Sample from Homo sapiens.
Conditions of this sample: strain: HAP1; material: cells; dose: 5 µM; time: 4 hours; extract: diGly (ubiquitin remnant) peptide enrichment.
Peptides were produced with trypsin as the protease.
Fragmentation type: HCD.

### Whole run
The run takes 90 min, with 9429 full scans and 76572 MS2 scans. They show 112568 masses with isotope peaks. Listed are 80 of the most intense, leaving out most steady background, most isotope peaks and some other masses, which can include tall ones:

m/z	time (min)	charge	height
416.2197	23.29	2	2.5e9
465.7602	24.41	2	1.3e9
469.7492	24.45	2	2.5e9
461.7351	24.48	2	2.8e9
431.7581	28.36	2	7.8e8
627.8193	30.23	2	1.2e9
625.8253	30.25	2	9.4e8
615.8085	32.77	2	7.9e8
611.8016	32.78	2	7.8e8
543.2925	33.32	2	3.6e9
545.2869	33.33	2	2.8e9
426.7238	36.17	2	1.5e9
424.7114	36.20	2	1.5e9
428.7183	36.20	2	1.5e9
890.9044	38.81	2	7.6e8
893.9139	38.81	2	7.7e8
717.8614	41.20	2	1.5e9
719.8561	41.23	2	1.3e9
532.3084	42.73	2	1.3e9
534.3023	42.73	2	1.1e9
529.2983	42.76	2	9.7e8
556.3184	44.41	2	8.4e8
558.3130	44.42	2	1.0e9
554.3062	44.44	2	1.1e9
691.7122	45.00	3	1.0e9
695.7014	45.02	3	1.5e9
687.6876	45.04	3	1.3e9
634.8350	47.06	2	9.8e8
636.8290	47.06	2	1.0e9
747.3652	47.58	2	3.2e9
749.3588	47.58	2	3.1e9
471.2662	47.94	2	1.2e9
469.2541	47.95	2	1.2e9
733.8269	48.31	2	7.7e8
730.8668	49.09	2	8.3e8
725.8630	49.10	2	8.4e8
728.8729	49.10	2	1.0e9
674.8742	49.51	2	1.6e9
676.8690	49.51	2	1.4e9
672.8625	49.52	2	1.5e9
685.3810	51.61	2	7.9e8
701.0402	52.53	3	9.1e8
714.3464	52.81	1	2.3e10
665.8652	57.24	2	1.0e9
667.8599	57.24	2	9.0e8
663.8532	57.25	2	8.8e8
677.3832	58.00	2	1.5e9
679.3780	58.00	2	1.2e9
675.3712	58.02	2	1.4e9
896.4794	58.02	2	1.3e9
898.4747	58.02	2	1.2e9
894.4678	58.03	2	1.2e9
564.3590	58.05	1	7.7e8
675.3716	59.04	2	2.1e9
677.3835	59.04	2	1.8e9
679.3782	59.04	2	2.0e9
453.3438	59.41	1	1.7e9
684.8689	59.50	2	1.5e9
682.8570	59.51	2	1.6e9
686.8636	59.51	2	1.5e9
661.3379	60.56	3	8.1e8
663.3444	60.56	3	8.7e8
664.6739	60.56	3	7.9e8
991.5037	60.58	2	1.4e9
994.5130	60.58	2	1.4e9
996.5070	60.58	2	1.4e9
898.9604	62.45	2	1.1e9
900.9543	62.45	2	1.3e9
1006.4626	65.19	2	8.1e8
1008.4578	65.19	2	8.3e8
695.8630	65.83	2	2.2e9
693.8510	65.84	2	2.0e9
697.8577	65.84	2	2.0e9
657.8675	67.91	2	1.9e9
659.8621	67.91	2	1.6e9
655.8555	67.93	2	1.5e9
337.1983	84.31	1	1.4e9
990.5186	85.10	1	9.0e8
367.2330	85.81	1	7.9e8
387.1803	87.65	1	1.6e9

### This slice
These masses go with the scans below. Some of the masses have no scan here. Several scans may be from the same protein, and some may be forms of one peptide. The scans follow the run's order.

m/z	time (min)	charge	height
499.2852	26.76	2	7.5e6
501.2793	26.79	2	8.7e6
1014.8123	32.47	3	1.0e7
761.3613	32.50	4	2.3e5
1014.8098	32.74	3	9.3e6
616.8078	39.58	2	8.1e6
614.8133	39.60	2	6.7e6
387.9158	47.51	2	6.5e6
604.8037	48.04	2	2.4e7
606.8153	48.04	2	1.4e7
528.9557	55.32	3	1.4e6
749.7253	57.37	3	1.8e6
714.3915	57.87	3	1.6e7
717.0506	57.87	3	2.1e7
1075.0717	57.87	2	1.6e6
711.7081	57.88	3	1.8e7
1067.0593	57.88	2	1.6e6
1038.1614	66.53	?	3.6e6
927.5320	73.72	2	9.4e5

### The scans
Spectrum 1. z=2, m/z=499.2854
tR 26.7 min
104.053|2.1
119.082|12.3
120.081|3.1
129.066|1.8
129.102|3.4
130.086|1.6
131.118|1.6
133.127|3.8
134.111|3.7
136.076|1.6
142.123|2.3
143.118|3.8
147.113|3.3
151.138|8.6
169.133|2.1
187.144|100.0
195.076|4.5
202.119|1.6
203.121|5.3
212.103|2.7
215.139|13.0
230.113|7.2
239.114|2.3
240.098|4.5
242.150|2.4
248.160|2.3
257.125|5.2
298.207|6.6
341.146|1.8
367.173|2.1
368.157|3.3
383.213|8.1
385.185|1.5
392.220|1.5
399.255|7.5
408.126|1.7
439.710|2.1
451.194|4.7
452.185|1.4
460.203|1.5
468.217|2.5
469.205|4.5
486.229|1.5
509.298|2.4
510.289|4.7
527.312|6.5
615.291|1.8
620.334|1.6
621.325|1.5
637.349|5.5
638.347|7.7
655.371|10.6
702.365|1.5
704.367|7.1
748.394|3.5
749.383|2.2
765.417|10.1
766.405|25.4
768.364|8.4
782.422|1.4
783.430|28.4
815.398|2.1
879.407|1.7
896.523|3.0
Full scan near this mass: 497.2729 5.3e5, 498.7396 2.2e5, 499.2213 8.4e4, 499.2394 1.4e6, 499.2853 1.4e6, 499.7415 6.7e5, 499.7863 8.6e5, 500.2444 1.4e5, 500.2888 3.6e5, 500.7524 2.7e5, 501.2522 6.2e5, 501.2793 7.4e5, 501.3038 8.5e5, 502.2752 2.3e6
Possible identities:
- TLQQQTFK(+4) (confident, 99%)
Fragment assignments: 120.081: F immonium, 133.127: y1-H2O, 134.111: y1-NH3, 151.138: y1, 187.144: a2, 202.119: internal QT-CO, 212.103: internal QT-H2O, 215.139: b2, 230.113: internal QT, 242.150: internal LQ, 257.125: internal QQ, 298.207: y2, 383.213: y6-H2O++, 385.185: internal QQQ, 392.220: y6++, 399.255: y3, 486.229: internal QQQT, 509.298: y4-H2O, 510.289: y4-NH3, 527.312: y4, 638.347: y5-NH3, 655.371: y5, 765.417: y6-H2O, 766.405: y6-NH3, 783.430: y6, 896.523: y7

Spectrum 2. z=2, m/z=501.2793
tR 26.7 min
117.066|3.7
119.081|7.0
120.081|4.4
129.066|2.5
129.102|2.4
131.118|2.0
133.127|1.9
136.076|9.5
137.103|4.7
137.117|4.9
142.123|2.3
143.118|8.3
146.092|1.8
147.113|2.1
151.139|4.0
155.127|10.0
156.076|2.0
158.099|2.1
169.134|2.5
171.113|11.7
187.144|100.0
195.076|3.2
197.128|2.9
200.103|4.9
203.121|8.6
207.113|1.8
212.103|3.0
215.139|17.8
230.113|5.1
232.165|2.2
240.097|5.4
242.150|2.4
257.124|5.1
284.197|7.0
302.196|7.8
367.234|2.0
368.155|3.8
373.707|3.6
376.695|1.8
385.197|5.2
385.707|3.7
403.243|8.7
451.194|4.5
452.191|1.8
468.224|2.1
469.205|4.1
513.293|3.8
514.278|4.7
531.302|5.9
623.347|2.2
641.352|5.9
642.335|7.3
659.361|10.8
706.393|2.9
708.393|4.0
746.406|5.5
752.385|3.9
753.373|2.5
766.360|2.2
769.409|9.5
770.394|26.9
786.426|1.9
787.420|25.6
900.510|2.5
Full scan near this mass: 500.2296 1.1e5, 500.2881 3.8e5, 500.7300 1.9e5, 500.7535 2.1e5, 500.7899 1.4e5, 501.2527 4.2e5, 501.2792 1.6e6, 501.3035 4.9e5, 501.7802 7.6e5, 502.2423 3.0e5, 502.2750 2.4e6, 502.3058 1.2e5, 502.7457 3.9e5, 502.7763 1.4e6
Compared with scan 1, this peptide measures about 3.99 Da heavier. Recurring here: scan 1's b2. Moved by the same mass: that scan's y1 to 155.127, y2 to 302.196, y3 to 403.243, y4 to 531.302, y5 to 659.361.
Possible identities:
- TLQQQTFK(+8) (confident, 99%)
Fragment assignments: 120.081: F immonium, 137.117: y1-H2O, 155.127: y1, 187.144: a2, 197.128: b2-H2O, 212.103: internal QT-H2O, 215.139: b2, 230.113: internal QT, 242.150: internal LQ, 257.124: internal QQ, 302.196: y2, 403.243: y3, 513.293: y4-H2O, 514.278: y4-NH3, 531.302: y4, 641.352: y5-H2O, 642.335: y5-NH3, 659.361: y5, 769.409: y6-H2O, 770.394: y6-NH3, 787.420: y6, 900.510: y7

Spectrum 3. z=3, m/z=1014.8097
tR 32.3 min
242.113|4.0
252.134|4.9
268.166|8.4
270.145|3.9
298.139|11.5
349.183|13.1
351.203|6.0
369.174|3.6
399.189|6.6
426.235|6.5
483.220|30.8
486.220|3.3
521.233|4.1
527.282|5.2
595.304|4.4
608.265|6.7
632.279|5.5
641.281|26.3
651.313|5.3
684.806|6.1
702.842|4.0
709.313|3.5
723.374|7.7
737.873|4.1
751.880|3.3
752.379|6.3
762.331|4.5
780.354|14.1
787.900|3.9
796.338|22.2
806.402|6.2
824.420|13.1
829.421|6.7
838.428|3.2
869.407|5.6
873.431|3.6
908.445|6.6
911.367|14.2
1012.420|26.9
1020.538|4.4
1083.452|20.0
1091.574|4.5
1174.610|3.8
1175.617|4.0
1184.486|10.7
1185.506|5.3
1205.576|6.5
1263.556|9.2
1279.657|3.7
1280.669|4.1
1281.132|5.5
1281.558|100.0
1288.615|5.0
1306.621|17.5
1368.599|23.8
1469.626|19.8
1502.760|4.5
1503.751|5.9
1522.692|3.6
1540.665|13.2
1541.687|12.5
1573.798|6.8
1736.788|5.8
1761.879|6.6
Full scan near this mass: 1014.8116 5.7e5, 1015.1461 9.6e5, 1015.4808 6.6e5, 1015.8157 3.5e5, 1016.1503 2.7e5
Possible identities:
- (pyro)-QEK(gg)PAEKPAETPVATSPTATDSTSGDSSR (confident, 99%)
Fragment assignments: 242.113: b3++, 252.134: internal PTA-H2O, 268.166: internal PVA, 270.145: internal PTA, 298.139: internal PAE, 349.183: y3, 399.189: internal PAET, 426.235: internal PAEK, 483.220: b3, 486.220: internal PTATD, 521.233: y5, 595.304: internal PAETPV, 608.265: y6, 632.279: y13-H2O++, 641.281: y13++, 651.313: b5, 684.806: y14++, 709.313: y7, 751.880: b13++, 762.331: b6-H2O, 780.354: b6, 796.338: y8, 829.421: b15-NH3++, 908.445: b7, 911.367: y9, 1012.420: y10, 1083.452: y11, 1184.486: y12, 1205.576: b10, 1263.556: y13-H2O, 1281.558: y13, 1288.615: b11-H2O, 1306.621: b11, 1368.599: y14, 1469.626: y15, 1502.760: b13, 1503.751: b13 isotope, 1540.665: y16, 1573.798: b14, 1736.788: y18, 1761.879: b16

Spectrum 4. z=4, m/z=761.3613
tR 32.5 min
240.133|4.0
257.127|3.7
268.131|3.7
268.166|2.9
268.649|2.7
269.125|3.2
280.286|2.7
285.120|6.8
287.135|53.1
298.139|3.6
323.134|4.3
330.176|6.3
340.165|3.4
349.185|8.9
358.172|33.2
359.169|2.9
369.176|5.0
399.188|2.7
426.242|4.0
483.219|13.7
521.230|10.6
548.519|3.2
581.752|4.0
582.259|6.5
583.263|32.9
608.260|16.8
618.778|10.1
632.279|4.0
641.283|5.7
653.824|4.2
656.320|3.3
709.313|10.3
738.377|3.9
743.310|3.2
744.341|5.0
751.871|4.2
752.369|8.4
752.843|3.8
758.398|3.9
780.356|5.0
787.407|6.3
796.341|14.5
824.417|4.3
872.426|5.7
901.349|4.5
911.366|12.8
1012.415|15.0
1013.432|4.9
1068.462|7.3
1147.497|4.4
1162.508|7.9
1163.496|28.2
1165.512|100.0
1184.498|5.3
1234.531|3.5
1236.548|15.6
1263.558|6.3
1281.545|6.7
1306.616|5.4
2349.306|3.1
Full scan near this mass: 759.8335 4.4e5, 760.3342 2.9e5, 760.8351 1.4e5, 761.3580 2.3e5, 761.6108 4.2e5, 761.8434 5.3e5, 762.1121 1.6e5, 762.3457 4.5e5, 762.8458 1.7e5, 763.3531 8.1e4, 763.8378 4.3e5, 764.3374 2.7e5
The same neutral mass as scan 3, at another charge and at about the same time. Shared peaks include scan 3's y6, y7, y8, y9, y10, y12, y13 and y13++.
Possible identities:
- (pyro)-QEK(gg)PAEKPAETPVATSPTATDSTSGDSSR (fairly confident, 95%)
Fragment assignments: 268.166: internal PVA, 298.139: internal PAE, 349.185: y3, 399.188: internal PAET, 483.219: b3, 521.230: y5, 608.260: y6, 632.279: y13-H2O++, 641.283: y13++, 653.824: b11++, 709.313: y7, 751.871: b13++, 780.356: b6, 787.407: b14++, 796.341: y8, 872.426: b16-H2O++, 911.366: y9, 1012.415: y10, 1184.498: y12, 1263.558: y13-H2O, 1281.545: y13, 1306.616: b11

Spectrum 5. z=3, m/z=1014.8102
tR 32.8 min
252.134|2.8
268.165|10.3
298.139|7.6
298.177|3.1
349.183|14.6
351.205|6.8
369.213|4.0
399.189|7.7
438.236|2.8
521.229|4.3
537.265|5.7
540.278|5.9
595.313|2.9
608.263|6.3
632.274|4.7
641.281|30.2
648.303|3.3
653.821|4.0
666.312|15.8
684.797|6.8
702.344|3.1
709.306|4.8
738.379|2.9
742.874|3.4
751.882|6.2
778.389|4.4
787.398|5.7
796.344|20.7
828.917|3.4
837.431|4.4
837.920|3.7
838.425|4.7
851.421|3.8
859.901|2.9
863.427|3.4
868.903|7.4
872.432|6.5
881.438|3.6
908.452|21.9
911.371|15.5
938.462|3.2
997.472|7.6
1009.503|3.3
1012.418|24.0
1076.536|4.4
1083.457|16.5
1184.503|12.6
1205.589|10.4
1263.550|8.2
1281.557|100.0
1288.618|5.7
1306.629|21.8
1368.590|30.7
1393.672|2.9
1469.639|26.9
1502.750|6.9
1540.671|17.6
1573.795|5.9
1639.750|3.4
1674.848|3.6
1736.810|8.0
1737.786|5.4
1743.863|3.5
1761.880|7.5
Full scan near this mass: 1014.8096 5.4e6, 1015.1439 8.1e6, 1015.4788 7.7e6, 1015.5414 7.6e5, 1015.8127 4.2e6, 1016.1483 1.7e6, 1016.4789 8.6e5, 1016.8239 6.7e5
The same precursor as scan 3 and at about the same time. A modification may sit on another residue here, which would move the fragments between the two sites. Recurring here: scan 3's y12, y13, y13++, y14, y14++, y15, y16 and y18.
Possible identities:
- (pyro)-QEKPAEK(gg)PAETPVATSPTATDSTSGDSSR (confident, 99%)
Fragment assignments: 268.165: internal PVA, 298.139: internal PAE, 298.177: internal TPV, 349.183: y3, 369.213: internal TPVA, 399.189: internal PAET, 521.229: y5, 537.265: b5, 540.278: internal PAEK(gg), 595.313: internal PAETPV, 608.263: y6, 632.274: y13-H2O++, 641.281: y13++, 648.303: b6-H2O, 653.821: b11++, 666.312: b6, 684.797: y14++, 702.344: b12++, 709.306: y7, 742.874: b13-H2O++, 751.882: b13++, 778.389: b14-H2O++, 787.398: b14++, 796.344: y8, 828.917: b15-H2O++, 837.920: b15++, 838.425: b15++ isotope, 859.901: y18-H2O++, 868.903: y18++, 872.432: b16-H2O++, 881.438: b16++, 908.452: b7, 911.371: y9, 1012.418: y10, 1076.536: b9, 1083.457: y11, 1184.503: y12, 1205.589: b10, 1263.550: y13-H2O, 1281.557: y13, 1288.618: b11-H2O, 1306.629: b11, 1368.590: y14, 1469.639: y15, 1502.750: b13, 1540.671: y16, 1573.795: b14, 1639.750: y17, 1674.848: b15, 1736.810: y18, 1743.863: b16-H2O, 1761.880: b16

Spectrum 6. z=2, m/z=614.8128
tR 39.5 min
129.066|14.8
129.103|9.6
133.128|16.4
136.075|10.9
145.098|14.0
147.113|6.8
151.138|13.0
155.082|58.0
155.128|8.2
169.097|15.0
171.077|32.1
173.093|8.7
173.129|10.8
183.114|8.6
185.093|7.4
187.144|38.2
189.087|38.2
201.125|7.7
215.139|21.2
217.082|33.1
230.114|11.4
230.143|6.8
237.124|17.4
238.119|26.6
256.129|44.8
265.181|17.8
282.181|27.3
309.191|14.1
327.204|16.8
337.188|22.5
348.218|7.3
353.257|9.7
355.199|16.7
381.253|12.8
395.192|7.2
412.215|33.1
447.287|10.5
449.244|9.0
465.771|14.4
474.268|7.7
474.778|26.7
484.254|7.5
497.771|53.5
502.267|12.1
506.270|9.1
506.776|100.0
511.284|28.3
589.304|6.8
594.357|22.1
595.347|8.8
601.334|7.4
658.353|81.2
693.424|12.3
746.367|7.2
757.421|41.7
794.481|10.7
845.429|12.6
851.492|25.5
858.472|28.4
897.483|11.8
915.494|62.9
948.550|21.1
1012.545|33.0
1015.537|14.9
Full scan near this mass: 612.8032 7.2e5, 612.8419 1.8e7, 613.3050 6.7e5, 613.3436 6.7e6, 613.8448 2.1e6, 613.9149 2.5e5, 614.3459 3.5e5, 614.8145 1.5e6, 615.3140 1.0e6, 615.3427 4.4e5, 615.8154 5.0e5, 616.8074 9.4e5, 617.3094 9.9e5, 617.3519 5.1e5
Possible identities:
- TDPGTVFVM(ox)NK(+4) (confident, 99%)
Fragment assignments: 133.128: y1-H2O, 151.138: y1, 155.082: internal PG, 173.129: internal TV-CO, 183.114: internal TV-H2O, 189.087: a2, 201.125: internal TV, 217.082: b2, 238.119: internal PGT-H2O, 256.129: internal PGT, 265.181: y2, 348.218: y3-CH4SO, 355.199: internal PGTV, 395.192: y3-NH3, 412.215: y3, 447.287: y4-CH4SO, 449.244: y8-H2O++, 474.778: y9-CH4SO++, 497.771: y9-H2O++, 502.267: internal PGTVF, 506.776: y9++, 511.284: y4, 594.357: y5-CH4SO, 601.334: internal PGTVFV, 658.353: y5, 693.424: y6-CH4SO, 757.421: y6, 851.492: y8-CH4SO, 858.472: y7, 897.483: y8-H2O, 915.494: y8, 948.550: y9-CH4SO, 1012.545: y9

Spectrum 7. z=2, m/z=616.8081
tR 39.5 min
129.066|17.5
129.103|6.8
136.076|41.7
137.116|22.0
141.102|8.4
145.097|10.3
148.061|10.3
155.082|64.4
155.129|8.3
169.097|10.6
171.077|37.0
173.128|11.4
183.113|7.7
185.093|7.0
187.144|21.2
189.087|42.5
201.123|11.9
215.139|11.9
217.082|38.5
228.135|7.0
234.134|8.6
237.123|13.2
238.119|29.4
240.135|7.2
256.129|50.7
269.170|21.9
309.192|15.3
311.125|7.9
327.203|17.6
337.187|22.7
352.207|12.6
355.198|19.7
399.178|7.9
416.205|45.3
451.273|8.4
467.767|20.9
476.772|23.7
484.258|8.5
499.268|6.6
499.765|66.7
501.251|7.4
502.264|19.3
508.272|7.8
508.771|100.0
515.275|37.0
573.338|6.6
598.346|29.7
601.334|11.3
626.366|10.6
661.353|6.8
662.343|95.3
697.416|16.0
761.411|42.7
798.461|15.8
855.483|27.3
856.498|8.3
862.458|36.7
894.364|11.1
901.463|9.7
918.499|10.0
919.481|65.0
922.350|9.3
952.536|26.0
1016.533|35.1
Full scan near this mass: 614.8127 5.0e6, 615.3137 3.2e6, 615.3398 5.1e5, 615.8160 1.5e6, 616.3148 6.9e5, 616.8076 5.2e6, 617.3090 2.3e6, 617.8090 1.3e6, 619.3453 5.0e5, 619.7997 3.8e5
Relative to scan 6, the neutral mass is about 3.99 Da heavier. Shared peaks include scan 6's b2. Shifted by that mass: scan 6's y1 to 155.129, y2 to 269.170, y3 to 416.205, y4 to 515.275, y5 to 662.343.
Possible identities:
- TDPGTVFVM(ox)NK(+8) (confident, 99%)
Fragment assignments: 137.116: y1-H2O, 155.082: internal PG, 155.129: y1, 173.128: internal TV-CO, 183.113: internal TV-H2O, 189.087: a2, 201.123: internal TV, 217.082: b2, 238.119: internal PGT-H2O, 256.129: internal PGT, 269.170: y2, 352.207: y3-CH4SO, 355.198: internal PGTV, 399.178: y3-NH3, 416.205: y3, 451.273: y4-CH4SO, 476.772: y9-CH4SO++, 499.765: y9-H2O++, 502.264: internal PGTVF, 508.771: y9++, 515.275: y4, 598.346: y5-CH4SO, 601.334: internal PGTVFV, 662.343: y5, 697.416: y6-CH4SO, 761.411: y6, 798.461: y7-CH4SO, 855.483: y8-CH4SO, 862.458: y7, 901.463: y8-H2O, 919.481: y8, 952.536: y9-CH4SO, 1016.533: y9

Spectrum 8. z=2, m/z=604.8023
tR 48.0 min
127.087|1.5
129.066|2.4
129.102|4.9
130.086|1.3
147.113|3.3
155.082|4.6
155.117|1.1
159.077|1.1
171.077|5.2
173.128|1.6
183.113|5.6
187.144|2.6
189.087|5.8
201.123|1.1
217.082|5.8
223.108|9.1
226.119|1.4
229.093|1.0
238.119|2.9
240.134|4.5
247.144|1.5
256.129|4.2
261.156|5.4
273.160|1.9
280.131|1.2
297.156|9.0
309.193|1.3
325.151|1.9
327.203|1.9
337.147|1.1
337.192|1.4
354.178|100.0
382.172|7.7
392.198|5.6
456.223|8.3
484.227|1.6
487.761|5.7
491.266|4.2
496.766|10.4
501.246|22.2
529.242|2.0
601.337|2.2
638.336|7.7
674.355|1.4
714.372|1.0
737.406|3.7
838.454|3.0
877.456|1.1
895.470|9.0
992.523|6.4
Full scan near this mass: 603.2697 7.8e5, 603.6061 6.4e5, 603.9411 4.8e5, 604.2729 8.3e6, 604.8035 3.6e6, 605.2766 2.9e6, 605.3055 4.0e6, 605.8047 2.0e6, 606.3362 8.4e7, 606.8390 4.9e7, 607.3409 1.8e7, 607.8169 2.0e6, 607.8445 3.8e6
Compared with scan 6, this peptide measures about 20.02 Da lighter. Shared peaks include scan 6's b2. Shifted by that mass: scan 6's y3 to 392.198, y4 to 491.266, y5 to 638.336, y6 to 737.406, y7 to 838.454.
Possible identities:
- TDPGTVFVMNK (confident, 99%)
Fragment assignments: 129.102: y1-H2O, 130.086: y1-NH3, 147.113: y1, 189.087: a2, 217.082: b2, 238.119: internal PGT-H2O, 256.129: internal PGT, 261.156: y2, 392.198: y3, 487.761: y9-H2O++, 491.266: y4, 496.766: y9++, 601.337: internal PGTVFV, 638.336: y5, 737.406: y6, 838.454: y7, 877.456: y8-H2O, 895.470: y8, 992.523: y9

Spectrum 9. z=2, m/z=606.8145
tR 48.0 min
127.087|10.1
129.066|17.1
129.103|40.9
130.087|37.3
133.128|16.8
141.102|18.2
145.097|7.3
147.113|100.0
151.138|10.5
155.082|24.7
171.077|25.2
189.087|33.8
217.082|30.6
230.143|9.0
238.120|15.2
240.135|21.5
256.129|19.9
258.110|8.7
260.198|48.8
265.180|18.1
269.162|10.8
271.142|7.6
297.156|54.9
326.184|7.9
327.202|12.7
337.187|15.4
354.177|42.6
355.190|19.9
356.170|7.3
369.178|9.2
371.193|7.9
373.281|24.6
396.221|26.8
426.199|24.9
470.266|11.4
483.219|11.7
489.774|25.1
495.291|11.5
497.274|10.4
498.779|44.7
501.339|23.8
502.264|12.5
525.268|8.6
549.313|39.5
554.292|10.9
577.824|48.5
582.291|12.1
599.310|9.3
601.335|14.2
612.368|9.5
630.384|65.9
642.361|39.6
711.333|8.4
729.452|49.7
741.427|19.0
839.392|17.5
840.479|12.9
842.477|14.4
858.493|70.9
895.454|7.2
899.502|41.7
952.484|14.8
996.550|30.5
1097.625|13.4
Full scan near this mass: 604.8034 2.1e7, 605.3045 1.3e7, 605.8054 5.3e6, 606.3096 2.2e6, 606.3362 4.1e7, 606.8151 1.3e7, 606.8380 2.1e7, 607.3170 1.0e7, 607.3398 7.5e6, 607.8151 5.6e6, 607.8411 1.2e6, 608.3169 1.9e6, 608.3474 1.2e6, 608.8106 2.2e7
Relative to scan 8, this peptide measures about 4.02 Da heavier. The peaks in common include scan 8's b2. Shifted by that mass: scan 8's y1 to 151.138, y2 to 265.180, y3 to 396.221, y4 to 495.291, y5 to 642.361.
Possible identities:
- TDPGTVFVMNK(+4) (confident, 99%)
Fragment assignments: 133.128: y1-H2O, 151.138: y1, 189.087: a2, 217.082: b2, 238.120: internal PGT-H2O, 256.129: internal PGT, 265.180: y2, 396.221: y3, 489.774: y9-H2O++, 495.291: y4, 498.779: y9++, 502.264: internal PGTVF, 601.335: internal PGTVFV, 642.361: y5, 741.427: y6, 842.477: y7, 899.502: y8, 996.550: y9

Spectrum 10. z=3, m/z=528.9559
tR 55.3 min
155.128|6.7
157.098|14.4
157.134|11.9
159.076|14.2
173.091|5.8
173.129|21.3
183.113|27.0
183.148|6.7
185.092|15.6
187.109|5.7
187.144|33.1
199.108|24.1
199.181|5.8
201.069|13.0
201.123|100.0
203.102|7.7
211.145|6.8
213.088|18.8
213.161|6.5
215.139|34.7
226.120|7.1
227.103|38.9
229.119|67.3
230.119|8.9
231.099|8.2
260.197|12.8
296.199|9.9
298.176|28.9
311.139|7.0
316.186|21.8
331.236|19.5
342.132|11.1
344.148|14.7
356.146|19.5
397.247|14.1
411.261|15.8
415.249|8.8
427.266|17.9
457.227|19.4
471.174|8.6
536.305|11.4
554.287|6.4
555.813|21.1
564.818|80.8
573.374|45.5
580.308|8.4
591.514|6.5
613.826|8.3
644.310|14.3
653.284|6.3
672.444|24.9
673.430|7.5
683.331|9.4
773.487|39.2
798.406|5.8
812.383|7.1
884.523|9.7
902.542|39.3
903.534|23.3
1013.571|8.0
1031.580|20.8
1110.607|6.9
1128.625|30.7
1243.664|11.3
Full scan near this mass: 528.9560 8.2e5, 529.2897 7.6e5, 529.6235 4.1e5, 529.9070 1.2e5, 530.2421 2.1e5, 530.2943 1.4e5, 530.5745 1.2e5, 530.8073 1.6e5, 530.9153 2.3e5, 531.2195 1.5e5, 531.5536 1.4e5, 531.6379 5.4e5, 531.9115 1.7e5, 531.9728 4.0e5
Possible identities:
- IDIDPEETVK(gg)ALK (confident, 99%)
Fragment assignments: 185.092: internal DP-CO, 199.108: internal PE-CO, 201.123: a2, 203.102: internal ET-CO, 213.088: internal DP, 227.103: internal PE, 229.119: b2, 231.099: internal ET, 260.197: y2, 331.236: y3, 342.132: internal DPE, 344.148: internal DID, 356.146: internal PEE, 427.266: internal K(gg)AL, 457.227: b4, 471.174: internal DPEE, 554.287: b5, 555.813: y9-H2O++, 564.818: y9++, 573.374: y4, 613.826: y10-NH3++, 672.444: y5, 683.331: b6, 773.487: y6, 798.406: internal PEETVK(gg), 812.383: b7, 884.523: y7-H2O, 902.542: y7, 1013.571: y8-H2O, 1031.580: y8, 1110.607: y9-H2O, 1128.625: y9, 1243.664: y10

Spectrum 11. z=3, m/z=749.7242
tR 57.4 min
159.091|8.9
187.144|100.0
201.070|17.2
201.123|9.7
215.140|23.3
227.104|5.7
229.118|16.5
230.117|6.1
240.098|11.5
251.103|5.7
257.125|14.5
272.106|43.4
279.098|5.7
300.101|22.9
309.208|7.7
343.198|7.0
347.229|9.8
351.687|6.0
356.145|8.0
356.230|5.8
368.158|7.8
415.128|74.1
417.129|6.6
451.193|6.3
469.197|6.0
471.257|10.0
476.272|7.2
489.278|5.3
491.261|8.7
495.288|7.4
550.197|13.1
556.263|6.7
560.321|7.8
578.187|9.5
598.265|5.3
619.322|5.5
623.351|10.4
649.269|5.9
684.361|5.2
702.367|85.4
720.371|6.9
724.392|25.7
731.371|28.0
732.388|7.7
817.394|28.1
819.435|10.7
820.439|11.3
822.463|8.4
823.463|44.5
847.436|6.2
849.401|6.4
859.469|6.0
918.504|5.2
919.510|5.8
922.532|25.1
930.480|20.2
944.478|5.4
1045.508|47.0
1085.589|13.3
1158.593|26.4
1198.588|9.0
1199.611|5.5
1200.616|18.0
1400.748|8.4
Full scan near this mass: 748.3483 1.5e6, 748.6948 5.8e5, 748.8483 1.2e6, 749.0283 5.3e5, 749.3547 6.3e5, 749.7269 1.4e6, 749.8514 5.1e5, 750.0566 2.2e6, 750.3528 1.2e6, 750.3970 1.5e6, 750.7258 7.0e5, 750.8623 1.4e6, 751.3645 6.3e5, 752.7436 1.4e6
Possible identities:
- TLQQQTFK(gg)IDIDPEETVK (confident, 99%)
Fragment assignments: 187.144: a2, 215.140: b2, 343.198: b3, 347.229: y3, 351.687: y6++, 356.145: internal PEE, 471.257: b4, 476.272: y4, 491.261: internal TFK(gg), 556.263: internal PEETV, 619.322: internal QTFK(gg), 684.361: y6-H2O, 702.367: y6, 817.394: y7, 819.435: a7, 820.439: a7 isotope, 847.436: b7, 930.480: y8, 944.478: y15-NH3++, 1045.508: y9, 1158.593: y10

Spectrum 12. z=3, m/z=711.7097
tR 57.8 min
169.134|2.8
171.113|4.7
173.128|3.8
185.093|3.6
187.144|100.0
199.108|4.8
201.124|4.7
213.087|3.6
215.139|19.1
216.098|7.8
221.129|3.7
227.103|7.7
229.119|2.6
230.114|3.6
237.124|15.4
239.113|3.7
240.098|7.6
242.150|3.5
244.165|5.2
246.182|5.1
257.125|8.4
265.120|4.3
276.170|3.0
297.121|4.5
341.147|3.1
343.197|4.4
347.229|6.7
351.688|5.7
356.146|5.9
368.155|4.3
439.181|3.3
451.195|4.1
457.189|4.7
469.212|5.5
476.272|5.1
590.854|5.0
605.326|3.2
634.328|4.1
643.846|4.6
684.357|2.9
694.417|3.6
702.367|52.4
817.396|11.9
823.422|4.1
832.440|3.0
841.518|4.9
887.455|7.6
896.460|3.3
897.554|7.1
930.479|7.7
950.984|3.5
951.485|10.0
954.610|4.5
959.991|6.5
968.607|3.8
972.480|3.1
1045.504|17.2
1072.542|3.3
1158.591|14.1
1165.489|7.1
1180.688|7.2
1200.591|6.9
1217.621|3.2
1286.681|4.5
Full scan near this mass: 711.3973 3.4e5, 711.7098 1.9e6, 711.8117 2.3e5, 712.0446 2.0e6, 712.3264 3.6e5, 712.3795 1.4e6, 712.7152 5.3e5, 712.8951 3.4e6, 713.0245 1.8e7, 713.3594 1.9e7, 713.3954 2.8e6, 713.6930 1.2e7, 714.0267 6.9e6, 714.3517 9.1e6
Against scan 11, this peptide measures about 114.04 Da lighter. Shared peaks include scan 11's y3, y4, y6, y6++, y7, y8, y9 and y10.
Possible identities:
- TLQQQTFKIDIDPEETVK (confident, 99%)
Fragment assignments: 173.128: internal TV-CO, 185.093: internal DP-CO, 187.144: a2, 199.108: internal PE-CO, 201.124: internal TV, 213.087: internal DP, 215.139: b2, 227.103: internal PE, 229.119: internal ID, 230.114: internal QT, 242.150: internal LQ, 246.182: y2, 257.125: internal QQ, 276.170: internal FK, 343.197: b3, 347.229: y3, 351.688: y6++, 356.146: internal PEE, 476.272: y4, 643.846: y11++, 684.357: y6-H2O, 702.367: y6, 817.396: y7, 823.422: y14-NH3++, 887.455: y15-NH3++, 930.479: y8, 950.984: y16-H2O++, 951.485: y16-NH3++, 959.991: y16++, 1045.504: y9, 1158.591: y10, 1286.681: y11

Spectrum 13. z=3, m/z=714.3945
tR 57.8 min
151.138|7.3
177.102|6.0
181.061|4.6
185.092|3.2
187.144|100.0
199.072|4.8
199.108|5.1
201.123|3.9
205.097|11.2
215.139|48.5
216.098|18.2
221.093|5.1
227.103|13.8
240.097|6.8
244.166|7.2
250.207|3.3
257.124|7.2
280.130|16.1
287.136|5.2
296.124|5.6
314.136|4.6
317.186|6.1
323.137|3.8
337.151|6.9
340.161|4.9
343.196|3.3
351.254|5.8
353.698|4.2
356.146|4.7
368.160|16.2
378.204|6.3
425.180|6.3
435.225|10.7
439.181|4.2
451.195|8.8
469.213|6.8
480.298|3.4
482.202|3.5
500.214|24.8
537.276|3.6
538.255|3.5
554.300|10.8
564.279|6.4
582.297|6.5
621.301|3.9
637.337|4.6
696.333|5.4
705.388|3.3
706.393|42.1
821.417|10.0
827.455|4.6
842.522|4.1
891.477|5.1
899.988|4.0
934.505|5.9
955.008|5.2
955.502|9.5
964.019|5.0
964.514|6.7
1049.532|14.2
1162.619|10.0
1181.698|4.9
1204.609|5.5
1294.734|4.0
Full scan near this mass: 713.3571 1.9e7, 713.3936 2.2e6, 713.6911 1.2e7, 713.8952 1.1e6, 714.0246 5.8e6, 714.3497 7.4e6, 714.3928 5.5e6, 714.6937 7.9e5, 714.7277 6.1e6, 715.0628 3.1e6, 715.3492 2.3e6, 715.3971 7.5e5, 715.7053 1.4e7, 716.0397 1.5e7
Relative to scan 12, the neutral mass is about 8.05 Da heavier. The peaks in common include that scan's b2 and b3. Moved by the same mass, divided by the ion's charge: scan 12's y11 to 1294.734, y16++ to 964.019.
Possible identities:
- TLQQQTFK(+4)IDIDPEETVK(+4) (confident, 99%)
Fragment assignments: 151.138: y1, 187.144: a2, 199.108: internal PE-CO, 201.123: internal TV, 215.139: b2, 227.103: internal PE, 250.207: y2, 257.124: internal QQ, 343.196: b3, 351.254: y3, 353.698: y6++, 356.146: internal PEE, 480.298: y4, 706.393: y6, 821.417: y7, 891.477: y15-NH3++, 899.988: y15++, 934.505: y8, 955.008: y16-H2O++, 955.502: y16-NH3++, 964.019: y16++, 964.514: y16++ isotope, 1049.532: y9, 1162.619: y10, 1294.734: y11

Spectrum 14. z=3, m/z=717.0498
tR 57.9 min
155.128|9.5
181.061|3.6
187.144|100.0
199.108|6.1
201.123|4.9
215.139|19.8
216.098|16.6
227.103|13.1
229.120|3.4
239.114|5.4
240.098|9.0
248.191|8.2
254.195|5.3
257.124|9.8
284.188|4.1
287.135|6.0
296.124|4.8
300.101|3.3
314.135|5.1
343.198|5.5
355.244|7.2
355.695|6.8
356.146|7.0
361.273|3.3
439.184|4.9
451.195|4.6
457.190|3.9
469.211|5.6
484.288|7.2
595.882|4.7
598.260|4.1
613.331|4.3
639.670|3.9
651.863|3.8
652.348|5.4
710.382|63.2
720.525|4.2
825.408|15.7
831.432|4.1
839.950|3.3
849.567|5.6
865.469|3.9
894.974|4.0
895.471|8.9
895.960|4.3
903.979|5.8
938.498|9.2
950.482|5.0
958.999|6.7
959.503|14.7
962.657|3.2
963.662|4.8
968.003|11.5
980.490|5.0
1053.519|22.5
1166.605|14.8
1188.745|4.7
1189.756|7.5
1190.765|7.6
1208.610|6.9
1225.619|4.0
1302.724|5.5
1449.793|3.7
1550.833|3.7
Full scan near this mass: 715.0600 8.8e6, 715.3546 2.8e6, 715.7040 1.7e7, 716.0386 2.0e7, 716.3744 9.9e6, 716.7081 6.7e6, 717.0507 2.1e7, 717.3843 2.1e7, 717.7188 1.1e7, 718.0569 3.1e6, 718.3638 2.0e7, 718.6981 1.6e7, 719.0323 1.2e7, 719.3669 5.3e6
Relative to scan 12, the neutral mass is about 16.02 Da heavier. Shared peaks include scan 12's b2 and b3. Moved by the same mass, divided by the ion's charge: scan 12's y11 to 1302.724, y11++ to 651.863, y16++ to 968.003.
Possible identities:
- TLQQQTFK(+8)IDIDPEETVK(+8) (confident, 99%)
Fragment assignments: 155.128: y1, 187.144: a2, 199.108: internal PE-CO, 201.123: internal TV, 215.139: b2, 227.103: internal PE, 229.120: internal ID, 254.195: y2, 257.124: internal QQ, 284.188: internal FK(+8), 343.198: b3, 355.244: y3, 355.695: y6++, 356.146: internal PEE, 484.288: y4, 613.331: y5, 651.863: y11++, 710.382: y6, 825.408: y7, 831.432: y14-NH3++, 839.950: y14++, 894.974: y15-H2O++, 895.471: y15-NH3++, 903.979: y15++, 938.498: y8, 958.999: y16-H2O++, 959.503: y16-NH3++, 968.003: y16++, 1053.519: y9, 1166.605: y10, 1302.724: y11, 1449.793: y12, 1550.833: y13

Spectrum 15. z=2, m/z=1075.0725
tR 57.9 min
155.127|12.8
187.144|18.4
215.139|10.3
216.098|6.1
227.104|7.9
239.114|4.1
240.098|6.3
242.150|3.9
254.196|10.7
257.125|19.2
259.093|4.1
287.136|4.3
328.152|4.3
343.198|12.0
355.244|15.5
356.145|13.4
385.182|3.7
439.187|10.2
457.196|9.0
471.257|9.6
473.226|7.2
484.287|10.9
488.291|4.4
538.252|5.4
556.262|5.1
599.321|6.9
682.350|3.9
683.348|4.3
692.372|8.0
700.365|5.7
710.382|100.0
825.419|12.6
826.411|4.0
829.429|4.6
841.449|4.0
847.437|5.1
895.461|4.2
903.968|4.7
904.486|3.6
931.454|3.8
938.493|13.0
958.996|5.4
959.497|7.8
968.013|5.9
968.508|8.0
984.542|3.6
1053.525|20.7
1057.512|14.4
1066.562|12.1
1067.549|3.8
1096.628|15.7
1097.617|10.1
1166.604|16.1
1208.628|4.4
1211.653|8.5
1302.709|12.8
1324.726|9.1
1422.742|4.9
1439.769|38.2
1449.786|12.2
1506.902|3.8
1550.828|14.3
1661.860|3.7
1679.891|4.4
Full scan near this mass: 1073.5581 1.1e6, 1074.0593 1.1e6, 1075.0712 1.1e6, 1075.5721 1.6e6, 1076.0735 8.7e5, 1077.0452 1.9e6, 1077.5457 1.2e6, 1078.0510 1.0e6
The same neutral mass as scan 14, at another charge and at about the same time. The peaks in common include that scan's y8, y9, y10, y11, y12, y13, y15++ and y16++.
Possible identities:
- TLQQQTFK(+8)IDIDPEETVK(+8) (confident, 99%)
Fragment assignments: 155.127: y1, 187.144: a2, 215.139: b2, 227.104: internal PE, 242.150: internal LQ, 254.196: y2, 257.125: internal QQ, 259.093: internal EE, 343.198: b3, 355.244: y3, 356.145: internal PEE, 385.182: internal QQQ, 457.196: internal PEET, 471.257: b4, 484.287: y4, 556.262: internal PEETV, 599.321: b5, 682.350: b6-H2O, 692.372: y6-H2O, 700.365: b6, 710.382: y6, 825.419: y7, 829.429: b7-H2O, 847.437: b7, 895.461: y15-NH3++, 903.968: y15++, 938.493: y8, 958.996: y16-H2O++, 959.497: y16-NH3++, 968.013: y16++, 968.508: y16++ isotope, 1053.525: y9, 1066.562: p-NH3++, 1096.628: b9, 1166.604: y10, 1211.653: b10, 1302.709: y11, 1324.726: b11, 1422.742: b12-NH3, 1439.769: b12, 1449.786: y12, 1550.828: y13, 1661.860: y14-NH3

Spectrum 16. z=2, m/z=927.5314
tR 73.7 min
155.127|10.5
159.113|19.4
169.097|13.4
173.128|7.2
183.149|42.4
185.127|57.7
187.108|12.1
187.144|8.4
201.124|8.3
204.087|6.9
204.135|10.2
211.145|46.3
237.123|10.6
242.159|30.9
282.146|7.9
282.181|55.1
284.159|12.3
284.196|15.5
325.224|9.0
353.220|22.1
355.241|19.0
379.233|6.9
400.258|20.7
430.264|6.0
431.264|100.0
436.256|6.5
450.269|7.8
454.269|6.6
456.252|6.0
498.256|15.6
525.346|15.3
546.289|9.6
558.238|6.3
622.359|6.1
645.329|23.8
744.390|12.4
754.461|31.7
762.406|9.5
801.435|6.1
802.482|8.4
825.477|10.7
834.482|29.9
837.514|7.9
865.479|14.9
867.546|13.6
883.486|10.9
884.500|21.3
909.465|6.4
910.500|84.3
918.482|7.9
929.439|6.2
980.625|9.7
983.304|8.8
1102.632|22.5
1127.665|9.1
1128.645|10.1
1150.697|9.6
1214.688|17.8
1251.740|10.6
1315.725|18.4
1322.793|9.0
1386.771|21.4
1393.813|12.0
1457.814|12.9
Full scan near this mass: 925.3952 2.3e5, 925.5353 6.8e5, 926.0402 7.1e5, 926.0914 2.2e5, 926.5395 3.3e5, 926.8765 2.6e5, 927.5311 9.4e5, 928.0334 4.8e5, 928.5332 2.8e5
Possible identities:
- SVPLAATSM(ox)LITQGLISK(+8) (confident, 99%)
Fragment assignments: 155.127: y1, 159.113: a2, 169.097: b2-H2O, 187.108: b2, 242.159: y2, 282.181: internal PLA, 284.159: b3, 284.196: internal GLI, 353.220: internal PLAA, 355.241: y3, 379.233: b4-H2O, 450.269: b5-H2O, 454.269: internal PLAAT, 525.346: y5, 622.359: b7-H2O, 754.461: y7, 802.482: y16-CH4SO++, 825.477: y16-H2O++, 834.482: y16++, 867.546: y8, 980.625: y9, 1127.665: y10, 1150.697: y11-CH4SO, 1214.688: y11, 1251.740: y12-CH4SO, 1315.725: y12, 1386.771: y13, 1393.813: y14-CH4SO, 1457.814: y14

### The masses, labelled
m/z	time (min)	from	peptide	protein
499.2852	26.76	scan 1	TLQQQTFK(+4)	RAD23B (or a close relative)
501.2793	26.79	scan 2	TLQQQTFK(+8)	RAD23B (or a close relative)
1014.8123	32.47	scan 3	(pyro)-QEK(gg)PAEKPAETPVATSPTATDSTSGDSSR	RAD23B
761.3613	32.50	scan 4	(pyro)-QEK(gg)PAEKPAETPVATSPTATDSTSGDSSR	RAD23B
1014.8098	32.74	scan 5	(pyro)-QEKPAEK(gg)PAETPVATSPTATDSTSGDSSR	RAD23B
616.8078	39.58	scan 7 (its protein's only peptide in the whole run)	TDPGTVFVM(ox)NK(+8)	MRPL39 (rests on one peptide)
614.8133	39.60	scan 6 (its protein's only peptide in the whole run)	TDPGTVFVM(ox)NK(+4)	MRPL39 (rests on one peptide)
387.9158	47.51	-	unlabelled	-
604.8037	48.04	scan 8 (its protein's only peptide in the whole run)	TDPGTVFVMNK	MRPL39 (rests on one peptide)
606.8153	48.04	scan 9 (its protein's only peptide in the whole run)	TDPGTVFVMNK(+4)	MRPL39 (rests on one peptide)
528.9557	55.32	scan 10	IDIDPEETVK(gg)ALK	RAD23B
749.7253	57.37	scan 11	TLQQQTFK(gg)IDIDPEETVK	RAD23B
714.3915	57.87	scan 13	TLQQQTFK(+4)IDIDPEETVK(+4)	RAD23B
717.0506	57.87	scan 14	TLQQQTFK(+8)IDIDPEETVK(+8)	RAD23B
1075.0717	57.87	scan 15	TLQQQTFK(+8)IDIDPEETVK(+8)	RAD23B
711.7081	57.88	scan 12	TLQQQTFKIDIDPEETVK	RAD23B
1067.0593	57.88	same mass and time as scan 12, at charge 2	TLQQQTFKIDIDPEETVK	RAD23B
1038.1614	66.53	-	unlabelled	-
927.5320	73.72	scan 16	SVPLAATSM(ox)LITQGLISK(+8)	OCIAD1

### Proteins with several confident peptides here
- Scans 1, 2, 3, 4, 5, 10, 11, 12, 13, 14 and 15: 4 peptides of UV excision repair protein RAD23 homolog B (RAD23B, P54727). These scans cover residues 7-27 and 145-173 of its 409 residues. 1 of the peptides could also come from a close relative.